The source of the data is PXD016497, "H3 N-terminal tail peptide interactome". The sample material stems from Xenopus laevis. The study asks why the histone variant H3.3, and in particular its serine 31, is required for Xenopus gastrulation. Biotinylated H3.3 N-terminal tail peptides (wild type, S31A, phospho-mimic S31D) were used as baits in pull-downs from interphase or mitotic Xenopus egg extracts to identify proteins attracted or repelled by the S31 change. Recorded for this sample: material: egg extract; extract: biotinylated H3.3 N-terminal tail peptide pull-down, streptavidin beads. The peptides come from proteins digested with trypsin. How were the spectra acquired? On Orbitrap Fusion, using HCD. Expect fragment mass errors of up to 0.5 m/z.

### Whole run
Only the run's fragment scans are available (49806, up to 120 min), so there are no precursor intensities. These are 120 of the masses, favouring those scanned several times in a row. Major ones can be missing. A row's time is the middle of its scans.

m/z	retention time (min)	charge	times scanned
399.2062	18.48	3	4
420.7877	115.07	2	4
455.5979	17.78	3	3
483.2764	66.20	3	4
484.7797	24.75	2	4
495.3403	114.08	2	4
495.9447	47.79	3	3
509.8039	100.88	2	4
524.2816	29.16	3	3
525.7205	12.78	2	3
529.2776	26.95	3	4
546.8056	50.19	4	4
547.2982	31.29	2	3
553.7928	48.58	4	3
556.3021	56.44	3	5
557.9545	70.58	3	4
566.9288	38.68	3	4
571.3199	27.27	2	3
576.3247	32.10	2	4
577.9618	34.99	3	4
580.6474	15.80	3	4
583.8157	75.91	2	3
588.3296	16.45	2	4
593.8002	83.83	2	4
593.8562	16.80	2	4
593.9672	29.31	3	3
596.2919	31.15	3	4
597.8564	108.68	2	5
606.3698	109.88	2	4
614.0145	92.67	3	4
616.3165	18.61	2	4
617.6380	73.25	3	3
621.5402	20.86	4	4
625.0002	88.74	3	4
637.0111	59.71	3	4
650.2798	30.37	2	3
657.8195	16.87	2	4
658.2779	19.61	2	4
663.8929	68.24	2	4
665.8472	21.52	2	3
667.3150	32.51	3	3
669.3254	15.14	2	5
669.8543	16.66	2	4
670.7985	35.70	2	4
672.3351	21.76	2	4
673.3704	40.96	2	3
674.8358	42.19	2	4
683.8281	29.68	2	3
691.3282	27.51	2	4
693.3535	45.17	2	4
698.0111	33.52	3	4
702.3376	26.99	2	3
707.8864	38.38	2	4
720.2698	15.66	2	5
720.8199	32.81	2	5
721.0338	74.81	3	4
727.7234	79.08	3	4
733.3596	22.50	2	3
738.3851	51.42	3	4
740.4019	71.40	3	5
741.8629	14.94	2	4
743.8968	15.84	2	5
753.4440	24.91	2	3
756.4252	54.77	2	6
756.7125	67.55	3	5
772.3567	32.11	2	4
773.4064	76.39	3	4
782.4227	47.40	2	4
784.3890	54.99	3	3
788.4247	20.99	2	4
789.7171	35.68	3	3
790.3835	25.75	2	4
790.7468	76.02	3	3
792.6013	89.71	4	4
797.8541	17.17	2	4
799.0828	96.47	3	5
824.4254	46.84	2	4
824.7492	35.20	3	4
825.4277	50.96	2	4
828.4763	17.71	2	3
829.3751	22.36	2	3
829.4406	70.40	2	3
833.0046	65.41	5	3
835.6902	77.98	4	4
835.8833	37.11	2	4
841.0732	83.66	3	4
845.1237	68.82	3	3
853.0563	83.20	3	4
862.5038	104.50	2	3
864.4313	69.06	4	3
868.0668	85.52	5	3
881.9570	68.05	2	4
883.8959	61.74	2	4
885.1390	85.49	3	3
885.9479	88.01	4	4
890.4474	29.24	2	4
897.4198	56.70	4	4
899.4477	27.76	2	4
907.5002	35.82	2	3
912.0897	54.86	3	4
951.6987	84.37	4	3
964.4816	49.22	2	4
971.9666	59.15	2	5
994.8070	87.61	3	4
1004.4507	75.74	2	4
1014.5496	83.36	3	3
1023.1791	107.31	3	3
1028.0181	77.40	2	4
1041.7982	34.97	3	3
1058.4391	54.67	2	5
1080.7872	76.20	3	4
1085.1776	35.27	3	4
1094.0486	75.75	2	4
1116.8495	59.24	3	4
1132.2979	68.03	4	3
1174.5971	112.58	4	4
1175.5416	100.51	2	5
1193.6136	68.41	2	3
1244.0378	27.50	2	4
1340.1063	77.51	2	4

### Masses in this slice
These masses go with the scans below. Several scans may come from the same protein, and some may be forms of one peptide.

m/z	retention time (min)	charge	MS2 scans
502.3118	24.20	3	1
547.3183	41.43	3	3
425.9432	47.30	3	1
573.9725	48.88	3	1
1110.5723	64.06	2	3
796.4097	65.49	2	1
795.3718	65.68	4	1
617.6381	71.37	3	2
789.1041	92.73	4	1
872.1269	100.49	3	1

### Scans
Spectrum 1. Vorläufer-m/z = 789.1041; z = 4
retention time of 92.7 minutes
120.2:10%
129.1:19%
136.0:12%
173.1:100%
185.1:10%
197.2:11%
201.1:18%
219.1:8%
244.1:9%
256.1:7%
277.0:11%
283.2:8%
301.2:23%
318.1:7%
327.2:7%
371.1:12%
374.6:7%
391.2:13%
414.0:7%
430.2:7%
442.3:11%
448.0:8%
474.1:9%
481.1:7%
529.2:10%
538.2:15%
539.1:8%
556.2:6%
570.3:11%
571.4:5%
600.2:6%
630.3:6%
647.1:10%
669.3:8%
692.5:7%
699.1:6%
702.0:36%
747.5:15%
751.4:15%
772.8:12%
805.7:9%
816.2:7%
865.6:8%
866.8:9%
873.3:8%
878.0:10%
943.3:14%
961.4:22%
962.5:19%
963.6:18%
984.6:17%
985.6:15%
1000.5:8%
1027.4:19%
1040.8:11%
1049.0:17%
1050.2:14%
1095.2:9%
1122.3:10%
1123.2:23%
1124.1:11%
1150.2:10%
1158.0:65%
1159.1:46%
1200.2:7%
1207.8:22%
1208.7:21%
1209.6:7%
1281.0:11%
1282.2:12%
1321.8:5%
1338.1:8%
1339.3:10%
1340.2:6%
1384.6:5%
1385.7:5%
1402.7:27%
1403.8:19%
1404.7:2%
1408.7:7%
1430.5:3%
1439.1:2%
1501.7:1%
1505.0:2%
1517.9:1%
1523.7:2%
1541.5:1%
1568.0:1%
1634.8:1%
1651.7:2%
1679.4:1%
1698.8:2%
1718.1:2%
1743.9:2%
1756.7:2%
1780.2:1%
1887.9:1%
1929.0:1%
Interpreted peaks:
244.1: y2+ +PK
301.2: y3+ +G
430.2: y4+ +E
529.2: y5+ +V
600.2: y6+ +A
747.5: y7+ +F
1408.7: y13+
1756.7: y17+
943.3: y18++ +K
1000.5: y19++ +D
1282.2: y24++
1339.3: y25++ +N
201.1: b2+ +TV
873.3: b16++
702.0: b19+++ +DDK
129.1: y1-H2O+
283.2: y3-H2O+
1150.2: y22-H2O++
173.1: a2+
1027.4: a9+
120.2: immonium F
First choice: TVM[Oxidation]ENFVAFVDKCCAADDKEACFAVEGPK 99%
From: Albumin (ALB, P02769, Bos taurus), a common contaminant

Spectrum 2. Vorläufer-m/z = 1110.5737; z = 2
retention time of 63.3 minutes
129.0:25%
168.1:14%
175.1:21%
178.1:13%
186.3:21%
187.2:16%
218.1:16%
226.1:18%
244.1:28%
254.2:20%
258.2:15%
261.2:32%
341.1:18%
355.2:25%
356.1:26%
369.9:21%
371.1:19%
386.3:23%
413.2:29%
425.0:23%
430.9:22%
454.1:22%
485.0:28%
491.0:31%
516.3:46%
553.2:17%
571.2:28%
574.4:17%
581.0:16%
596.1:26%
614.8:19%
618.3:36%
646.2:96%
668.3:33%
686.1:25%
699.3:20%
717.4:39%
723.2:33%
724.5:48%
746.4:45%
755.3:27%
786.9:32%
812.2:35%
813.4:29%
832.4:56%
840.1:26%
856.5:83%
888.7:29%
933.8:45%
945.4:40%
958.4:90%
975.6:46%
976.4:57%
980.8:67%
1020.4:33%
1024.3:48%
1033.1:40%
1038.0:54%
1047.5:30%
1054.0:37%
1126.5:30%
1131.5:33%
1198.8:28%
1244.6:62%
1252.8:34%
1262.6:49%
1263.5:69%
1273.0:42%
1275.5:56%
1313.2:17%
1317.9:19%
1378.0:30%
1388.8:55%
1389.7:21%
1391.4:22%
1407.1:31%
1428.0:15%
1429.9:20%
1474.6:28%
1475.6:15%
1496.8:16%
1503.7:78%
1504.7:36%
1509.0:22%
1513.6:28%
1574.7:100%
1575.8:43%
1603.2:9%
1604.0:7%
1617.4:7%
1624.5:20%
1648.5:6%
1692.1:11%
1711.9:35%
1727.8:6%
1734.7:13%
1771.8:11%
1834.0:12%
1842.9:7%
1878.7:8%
Interpreted peaks:
516.3: y4+
746.4: y6+ +TE
958.4: y8+ +PD
1275.5: y11+ +CTL
1388.8: y12+ +I
1503.7: y13+ +D
1574.7: y14+ +A
1711.9: y15+ +H
856.5: y15++
1054.0: y18++ +FTF
261.2: b2+ +LF
646.2: b5+ +TFH
717.4: b6+ +A
832.4: b7+ +D
945.4: b8+ +I
1262.6: b11+ +CTL
1474.6: b13+ +PD
129.0: y1-H2O+
244.1: b2-NH3+
699.3: b6-H2O+
1131.5: b10-H2O+
1244.6: b11-H2O+
618.3: a5+
1389.7: y12+ isotope
1475.6: b13+ isotope
1504.7: y13+ isotope
First choice: LFTFHADICTLPDTEKQIK 99%
From: Albumin (ALB, P02769, Bos taurus), a common contaminant

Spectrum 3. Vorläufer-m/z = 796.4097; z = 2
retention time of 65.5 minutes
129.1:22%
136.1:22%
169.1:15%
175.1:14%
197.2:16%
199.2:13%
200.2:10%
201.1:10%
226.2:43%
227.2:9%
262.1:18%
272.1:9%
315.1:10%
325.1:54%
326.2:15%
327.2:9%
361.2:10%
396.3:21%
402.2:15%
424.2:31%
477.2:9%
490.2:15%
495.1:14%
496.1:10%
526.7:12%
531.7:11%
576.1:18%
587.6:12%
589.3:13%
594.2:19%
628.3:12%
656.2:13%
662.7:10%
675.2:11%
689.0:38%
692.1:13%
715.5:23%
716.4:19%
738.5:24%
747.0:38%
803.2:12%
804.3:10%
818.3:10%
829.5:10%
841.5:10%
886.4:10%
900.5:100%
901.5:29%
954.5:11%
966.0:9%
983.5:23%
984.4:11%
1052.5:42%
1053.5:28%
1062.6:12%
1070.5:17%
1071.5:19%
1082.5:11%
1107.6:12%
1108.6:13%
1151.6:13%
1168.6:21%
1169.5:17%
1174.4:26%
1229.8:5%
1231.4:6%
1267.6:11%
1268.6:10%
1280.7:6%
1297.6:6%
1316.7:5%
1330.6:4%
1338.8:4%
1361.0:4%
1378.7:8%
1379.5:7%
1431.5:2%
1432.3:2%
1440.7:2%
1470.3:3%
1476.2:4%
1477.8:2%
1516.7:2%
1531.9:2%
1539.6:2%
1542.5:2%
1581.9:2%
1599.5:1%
Interpreted peaks:
175.1: y1+ +R
262.1: y2+ +S
361.2: y3+ +V
490.2: y4+ +E
589.3: y5+ +V
402.2: y7++ +TL
900.5: y8+ +P
1168.6: y10+ +ST[Phospho]
1267.6: y11+ +V
197.2: b2+ +VP
325.1: b3+ +Q
424.2: b4+ +V
1231.4: b11+
1330.6: b12+ +V
983.5: y9-H3PO4+
1070.5: y10-H3PO4+
1297.6: y12-H3PO4+
1378.7: y12-NH3+
594.2: b6-H3PO4+
675.2: b6-NH3+
169.1: a2+
396.3: a4+
901.5: y8+ isotope
984.4: y9-H3PO4+ isotope
1169.5: y10+ isotope
1268.6: y11+ isotope
First choice: VPQVST[Phospho]PTLVEVSR 85%; else VPQVS[Phospho]TPTLVEVSR 15%
From: Albumin (ALB, P02769, Bos taurus), a common contaminant

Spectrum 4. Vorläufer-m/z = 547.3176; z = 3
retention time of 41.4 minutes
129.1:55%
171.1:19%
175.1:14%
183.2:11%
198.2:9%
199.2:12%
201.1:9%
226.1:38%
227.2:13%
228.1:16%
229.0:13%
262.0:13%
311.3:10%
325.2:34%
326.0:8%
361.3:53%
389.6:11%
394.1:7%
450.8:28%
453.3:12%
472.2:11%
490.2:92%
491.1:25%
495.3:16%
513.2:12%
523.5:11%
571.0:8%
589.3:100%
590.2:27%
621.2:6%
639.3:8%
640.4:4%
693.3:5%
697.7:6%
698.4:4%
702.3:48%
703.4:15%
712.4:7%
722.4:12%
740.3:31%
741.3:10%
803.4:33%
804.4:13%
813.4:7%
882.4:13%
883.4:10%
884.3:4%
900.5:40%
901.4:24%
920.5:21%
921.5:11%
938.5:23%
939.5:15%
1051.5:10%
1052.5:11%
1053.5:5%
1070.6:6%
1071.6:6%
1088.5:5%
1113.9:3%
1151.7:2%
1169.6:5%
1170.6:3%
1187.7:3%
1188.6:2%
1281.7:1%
Compared with scan 3, this peptide measures about 48.13 Da heavier. The peaks in common include scan 3's y1+, y2+, y3+, y4+, y5+ and y8+.
Interpreted peaks:
175.1: y1+ +R
262.0: y2+ +S
361.3: y3+ +V
490.2: y4+ +E
589.3: y5+ +V
702.3: y6+ +L
803.4: y7+ +T
900.5: y8+ +P
450.8: y8++
1088.5: y10+ +ST
1187.7: y11+ +V
228.1: b2+ +KV
325.2: b3+ +P
453.3: b4+ +Q
639.3: b6+ +VS
740.3: b7+ +T
938.5: b9+ +PT
1051.5: b10+ +L
472.2: y4-H2O+
882.4: y8-H2O+
1070.6: y10-H2O+
1071.6: y10-NH3+
1169.6: y11-H2O+
697.7: y13-H2O++
722.4: b7-H2O+
920.5: b9-H2O+
491.1: y4+ isotope
590.2: y5+ isotope
703.4: y6+ isotope
741.3: b7+ isotope
804.4: y7+ isotope
901.4: y8+ isotope
921.5: b9-H2O+ isotope
939.5: b9+ isotope
1170.6: y11-H2O+ isotope
1188.6: y11+ isotope
First choice: KVPQVSTPTLVEVSR 99%
From: Albumin (ALB, P02769, Bos taurus), a common contaminant

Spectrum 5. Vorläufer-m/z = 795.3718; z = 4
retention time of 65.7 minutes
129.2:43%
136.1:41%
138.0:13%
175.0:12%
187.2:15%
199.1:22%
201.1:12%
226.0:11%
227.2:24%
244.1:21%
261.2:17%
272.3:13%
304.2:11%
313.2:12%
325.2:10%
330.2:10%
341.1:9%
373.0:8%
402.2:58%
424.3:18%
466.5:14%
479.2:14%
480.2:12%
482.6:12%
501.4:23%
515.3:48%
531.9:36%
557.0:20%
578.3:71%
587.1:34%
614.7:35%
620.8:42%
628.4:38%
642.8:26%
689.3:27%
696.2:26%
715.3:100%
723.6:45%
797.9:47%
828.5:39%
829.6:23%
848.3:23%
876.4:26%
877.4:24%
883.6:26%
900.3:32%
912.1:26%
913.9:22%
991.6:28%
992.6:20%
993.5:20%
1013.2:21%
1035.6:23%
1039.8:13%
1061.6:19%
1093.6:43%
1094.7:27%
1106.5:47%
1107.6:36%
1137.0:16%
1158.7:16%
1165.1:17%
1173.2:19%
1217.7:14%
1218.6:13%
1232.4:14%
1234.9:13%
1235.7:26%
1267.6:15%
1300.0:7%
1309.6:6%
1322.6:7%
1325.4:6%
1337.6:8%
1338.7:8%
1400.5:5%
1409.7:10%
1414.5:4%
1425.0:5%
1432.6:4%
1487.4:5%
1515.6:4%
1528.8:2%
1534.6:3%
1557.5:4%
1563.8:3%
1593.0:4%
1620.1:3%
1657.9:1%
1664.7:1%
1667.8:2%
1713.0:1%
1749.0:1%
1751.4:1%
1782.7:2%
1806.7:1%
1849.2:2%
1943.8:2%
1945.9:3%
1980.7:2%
Interpreted peaks:
175.0: y1+ +R
402.2: y3+ +LN
515.3: y4+ +I
628.4: y5+ +L
715.3: y6+ +S
828.5: y7+ +L
991.6: y8+ +Y
1106.5: y9+ +D
1235.7: y10+ +E
797.9: b14++
1943.8: b17+ +PC[Trioxidation]T
1232.4: b21++
1322.6: y22-H2O++
129.2: a2+
136.1: immonium Y
829.6: y7+ isotope
992.6: y8+ isotope
1107.6: y9+ isotope
First choice: VGTRCCTKPESERM[Oxidation]PC[Trioxidation]TEDYLSLILNR 70%; else VGTRC[Trioxidation]CTKPESERM[Oxidation]PCTEDYLSLILNR 5%; else VGTRCC[Trioxidation]TKPESERM[Oxidation]PCTEDYLSLILNR 5%
From: Albumin (ALB, P02769, Bos taurus), a common contaminant

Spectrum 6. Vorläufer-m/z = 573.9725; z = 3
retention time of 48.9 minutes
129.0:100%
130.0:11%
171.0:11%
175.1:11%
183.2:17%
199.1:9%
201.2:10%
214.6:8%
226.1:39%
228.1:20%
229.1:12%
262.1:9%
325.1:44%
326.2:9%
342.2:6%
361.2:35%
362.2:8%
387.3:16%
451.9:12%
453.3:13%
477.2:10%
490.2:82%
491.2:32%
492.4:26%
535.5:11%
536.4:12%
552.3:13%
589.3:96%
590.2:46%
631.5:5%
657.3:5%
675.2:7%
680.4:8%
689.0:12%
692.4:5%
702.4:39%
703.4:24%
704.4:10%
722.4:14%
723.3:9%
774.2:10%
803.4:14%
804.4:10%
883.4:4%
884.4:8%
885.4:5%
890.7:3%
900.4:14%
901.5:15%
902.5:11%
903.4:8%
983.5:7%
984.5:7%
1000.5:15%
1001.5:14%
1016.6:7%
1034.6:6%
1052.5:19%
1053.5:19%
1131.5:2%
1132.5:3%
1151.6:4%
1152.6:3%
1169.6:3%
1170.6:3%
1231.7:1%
Relative to scan 4, this peptide measures about 79.96 Da heavier. Recurring here: that scan's y1+, y2+, y3+, y4+, y5+, y6+, y7+ and y8+. Shifted by that mass: that scan's b10+ to 1131.5.
Interpreted peaks:
175.1: y1+ +R
262.1: y2+ +S
361.2: y3+ +V
490.2: y4+ +E
589.3: y5+ +V
702.4: y6+ +L
803.4: y7+ +T
900.4: y8+ +P
228.1: b2+ +KV
325.1: b3+ +P
453.3: b4+ +Q
552.3: b5+ +V
1131.5: b10+
680.4: b12++ +VE
883.4: y8-NH3+
983.5: y9-H3PO4+
1169.6: y11-H3PO4+
722.4: b7-H3PO4+
1132.5: b11-H3PO4+
631.5: b12-H3PO4++
362.2: y3+ isotope
491.2: y4+ isotope
590.2: y5+ isotope
First choice: KVPQVST[Phospho]PTLVEVSR 85%; else KVPQVS[Phospho]TPTLVEVSR 10%
From: Albumin (ALB, P02769, Bos taurus), a common contaminant

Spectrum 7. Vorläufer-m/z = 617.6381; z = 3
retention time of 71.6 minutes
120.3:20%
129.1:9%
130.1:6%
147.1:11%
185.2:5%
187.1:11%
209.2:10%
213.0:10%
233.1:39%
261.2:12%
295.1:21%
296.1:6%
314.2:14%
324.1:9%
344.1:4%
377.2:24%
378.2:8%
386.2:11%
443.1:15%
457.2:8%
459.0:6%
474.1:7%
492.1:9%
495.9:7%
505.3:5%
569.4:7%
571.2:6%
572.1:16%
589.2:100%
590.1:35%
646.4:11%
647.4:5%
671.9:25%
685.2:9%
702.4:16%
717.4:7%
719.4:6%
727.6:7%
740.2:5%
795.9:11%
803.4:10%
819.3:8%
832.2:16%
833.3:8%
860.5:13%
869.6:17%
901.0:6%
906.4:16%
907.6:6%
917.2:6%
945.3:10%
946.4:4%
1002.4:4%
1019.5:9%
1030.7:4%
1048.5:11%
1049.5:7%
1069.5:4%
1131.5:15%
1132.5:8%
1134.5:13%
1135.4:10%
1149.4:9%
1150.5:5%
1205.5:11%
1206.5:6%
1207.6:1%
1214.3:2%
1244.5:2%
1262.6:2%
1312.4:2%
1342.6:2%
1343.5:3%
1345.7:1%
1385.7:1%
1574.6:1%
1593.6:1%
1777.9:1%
Against scan 2, this peptide measures about 369.24 Da lighter. The peaks in common include scan 2's b2+, b5+, b6+, b7+, b8+ and b11+. Shifted by that mass: that scan's y4+ to 147.1 (y1+ here), y6+ to 377.2 (y3+ here), y8+ to 589.2 (y5+ here), y11+ to 906.4 (y8+ here), y12+ to 1019.5 (y9+ here).
Interpreted peaks:
147.1: y1+ +K
377.2: y3+ +TE
492.1: y4+ +D
589.2: y5+ +P
295.1: y5++
702.4: y6+ +L
803.4: y7+ +T
906.4: y8+ +C
1019.5: y9+ +I
1134.5: y10+ +D
1205.5: y11+ +A
1342.6: y12+ +H
671.9: y12++
795.9: y14++ +TF
869.6: y15++ +F
261.2: b2+ +LF
646.4: b5+ +TFH
324.1: b5++
717.4: b6+ +A
832.2: b7+ +D
945.3: b8+ +I
1048.5: b9+ +C
1149.4: b10+ +T
1262.6: b11+ +L
129.1: y1-H2O+
571.2: y5-H2O+
1002.4: y9-NH3+
860.5: y15-H2O++
344.1: b3-H2O+
1131.5: b10-H2O+
1244.5: b11-H2O+
233.1: a2+
120.3: immonium F
378.2: y3+ isotope
590.1: y5+ isotope
647.4: b5+ isotope
833.3: b7+ isotope
907.6: y8+ isotope
946.4: b8+ isotope
1049.5: b9+ isotope
1132.5: b10-H2O+ isotope
1135.4: y10+ isotope
1150.5: b10+ isotope
1206.5: y11+ isotope
First choice: LFTFHADICTLPDTEK 99%
From: Albumin (ALB, P02769, Bos taurus), a common contaminant

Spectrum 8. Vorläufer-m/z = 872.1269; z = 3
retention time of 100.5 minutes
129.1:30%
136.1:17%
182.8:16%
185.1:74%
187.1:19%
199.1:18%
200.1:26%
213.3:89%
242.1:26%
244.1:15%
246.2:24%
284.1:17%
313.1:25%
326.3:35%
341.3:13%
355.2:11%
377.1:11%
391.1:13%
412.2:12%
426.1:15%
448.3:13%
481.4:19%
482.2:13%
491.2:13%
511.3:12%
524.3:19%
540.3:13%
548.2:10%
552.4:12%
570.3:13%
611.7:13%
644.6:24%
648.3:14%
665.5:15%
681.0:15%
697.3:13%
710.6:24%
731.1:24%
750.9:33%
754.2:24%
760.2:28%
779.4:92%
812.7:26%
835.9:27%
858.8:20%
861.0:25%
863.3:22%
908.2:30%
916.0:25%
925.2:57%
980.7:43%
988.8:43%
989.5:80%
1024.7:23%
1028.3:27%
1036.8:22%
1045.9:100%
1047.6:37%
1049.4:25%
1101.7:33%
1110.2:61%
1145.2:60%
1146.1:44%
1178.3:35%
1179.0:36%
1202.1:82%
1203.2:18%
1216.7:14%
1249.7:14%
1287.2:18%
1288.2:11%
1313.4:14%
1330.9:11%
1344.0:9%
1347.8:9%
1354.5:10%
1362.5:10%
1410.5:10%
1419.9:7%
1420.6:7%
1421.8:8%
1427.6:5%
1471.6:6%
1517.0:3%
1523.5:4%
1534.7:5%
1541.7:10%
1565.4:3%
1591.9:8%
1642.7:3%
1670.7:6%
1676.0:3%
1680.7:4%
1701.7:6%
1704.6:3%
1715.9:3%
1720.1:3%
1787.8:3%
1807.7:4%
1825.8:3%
Interpreted peaks:
246.2: y2+ +VK
377.1: y3+ +M
491.2: y4+ +N
1249.7: y10+
1419.9: y12+ +GL
710.6: y12++
1534.7: y13+ +D
1591.9: y14+ +G
1720.1: y15+ +Q
925.2: y16++ +E
988.8: y17++ +Q
1045.9: y18++ +L
1145.2: y20++ +AQ
213.3: b2+ +VL
326.3: b3+ +L
129.1: y1-H2O+
1701.7: y15-H2O+
916.0: y16-H2O++
731.1: b14-H2O++
185.1: a2+
First choice: VLLAQLQEQGDGLLKEMEQNMVK 99%
From: Uncharacterized protein (XELAEV_18028159mg, A0A974CWL8)

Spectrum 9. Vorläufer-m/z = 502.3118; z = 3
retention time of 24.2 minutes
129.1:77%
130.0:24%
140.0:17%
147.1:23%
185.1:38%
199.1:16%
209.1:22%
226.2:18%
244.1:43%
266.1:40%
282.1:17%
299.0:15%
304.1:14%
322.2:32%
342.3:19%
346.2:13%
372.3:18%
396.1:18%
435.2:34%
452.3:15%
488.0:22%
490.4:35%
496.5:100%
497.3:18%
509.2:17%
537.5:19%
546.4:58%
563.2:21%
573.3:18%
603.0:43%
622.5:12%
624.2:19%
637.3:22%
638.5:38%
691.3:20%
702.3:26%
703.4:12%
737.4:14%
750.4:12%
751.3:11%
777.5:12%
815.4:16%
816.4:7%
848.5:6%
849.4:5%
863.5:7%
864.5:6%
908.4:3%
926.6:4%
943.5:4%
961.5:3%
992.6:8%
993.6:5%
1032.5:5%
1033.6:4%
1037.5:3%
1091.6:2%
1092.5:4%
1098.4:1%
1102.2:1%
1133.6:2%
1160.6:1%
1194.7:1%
Interpreted peaks:
147.1: y1+ +K
244.1: y2+ +P
372.3: y3+ +K
509.2: y4+ +H
637.3: y5+ +K
750.4: y6+ +L
863.5: y7+ +L
992.6: y8+ +E
1091.6: y9+ +V
546.4: y9++
603.0: y10++ +L
638.5: y11++ +A
322.2: b6++
435.2: b8++ +LL
1133.6: b10+ +KH
129.1: y1-H2O+
226.2: y2-H2O+
488.0: y8-H2O++
537.5: y9-H2O++
396.1: b4-H2O+
624.2: b6-H2O+
737.4: b7-H2O+
622.5: b11-H2O++
496.5: prec-H2O+++
993.6: y8+ isotope
First choice: QTALVELLKHKPK 99%
From: Albumin (ALB, P02769, Bos taurus), a common contaminant

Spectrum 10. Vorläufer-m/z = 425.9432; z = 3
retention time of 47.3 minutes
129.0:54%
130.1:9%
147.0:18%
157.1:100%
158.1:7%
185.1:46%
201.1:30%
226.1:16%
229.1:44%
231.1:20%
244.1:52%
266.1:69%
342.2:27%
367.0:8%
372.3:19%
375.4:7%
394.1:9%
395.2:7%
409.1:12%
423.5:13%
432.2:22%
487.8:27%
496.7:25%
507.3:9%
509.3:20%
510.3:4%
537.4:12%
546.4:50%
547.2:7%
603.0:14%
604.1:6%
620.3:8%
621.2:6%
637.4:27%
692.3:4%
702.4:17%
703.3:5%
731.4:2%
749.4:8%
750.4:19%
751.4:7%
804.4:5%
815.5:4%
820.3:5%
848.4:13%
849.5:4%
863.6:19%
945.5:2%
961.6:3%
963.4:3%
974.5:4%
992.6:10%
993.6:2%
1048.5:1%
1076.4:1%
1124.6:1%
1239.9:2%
Relative to scan 9, this peptide measures about 229.11 Da lighter. Recurring here: that scan's y3+, y4+, y5+, y6+, y7+, y8+, y9++ and y10++.
Interpreted peaks:
147.0: y1+ +K
244.1: y2+ +P
372.3: y3+ +K
509.3: y4+ +H
637.4: y5+ +K
750.4: y6+ +L
863.6: y7+ +L
432.2: y7++
992.6: y8+ +E
496.7: y8++
546.4: y9++ +V
603.0: y10++ +L
185.1: b2+ +AL
129.0: y1-H2O+
226.1: y2-H2O+
620.3: y5-NH3+
974.5: y8-H2O+
487.8: y8-H2O++
537.4: y9-H2O++
266.1: b3-H2O+
749.4: b7-H2O+
375.4: b7-H2O++
157.1: a2+
510.3: y4+ isotope
751.4: y6+ isotope
993.6: y8+ isotope
First choice: ALVELLKHKPK 99%
From: Albumin (ALB, P02769, Bos taurus), a common contaminant

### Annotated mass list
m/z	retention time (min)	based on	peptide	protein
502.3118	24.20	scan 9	QTALVELLKHKPK	ALB of Bos taurus, a contaminant
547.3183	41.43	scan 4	KVPQVSTPTLVEVSR	ALB of Bos taurus, a contaminant
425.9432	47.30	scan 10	ALVELLKHKPK	ALB of Bos taurus, a contaminant
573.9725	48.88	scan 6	KVPQVST[Phospho]PTLVEVSR (site uncertain)	ALB of Bos taurus, a contaminant
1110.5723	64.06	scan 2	LFTFHADICTLPDTEKQIK	ALB of Bos taurus, a contaminant
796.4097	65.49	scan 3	VPQVST[Phospho]PTLVEVSR (site uncertain)	ALB of Bos taurus, a contaminant
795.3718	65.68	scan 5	VGTRCCTKPESERM[Oxidation]PC[Trioxidation]TEDYLSLILNR (site uncertain)	ALB of Bos taurus, a contaminant
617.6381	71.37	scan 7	LFTFHADICTLPDTEK	ALB of Bos taurus, a contaminant
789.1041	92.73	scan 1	TVM[Oxidation]ENFVAFVDKCCAADDKEACFAVEGPK	ALB of Bos taurus, a contaminant
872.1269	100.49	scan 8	VLLAQLQEQGDGLLKEMEQNMVK	Uncharacterized protein (A0A974CWL8)

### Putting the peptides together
- Scans 1, 2, 3, 4, 5, 6, 7, 9 and 10: 8 peptides of Albumin (ALB, P02769, Bos taurus), a common contaminant. These scans cover residues 437-451, 456-482, 529-547, 549-561 and 569-597 of its 607 residues.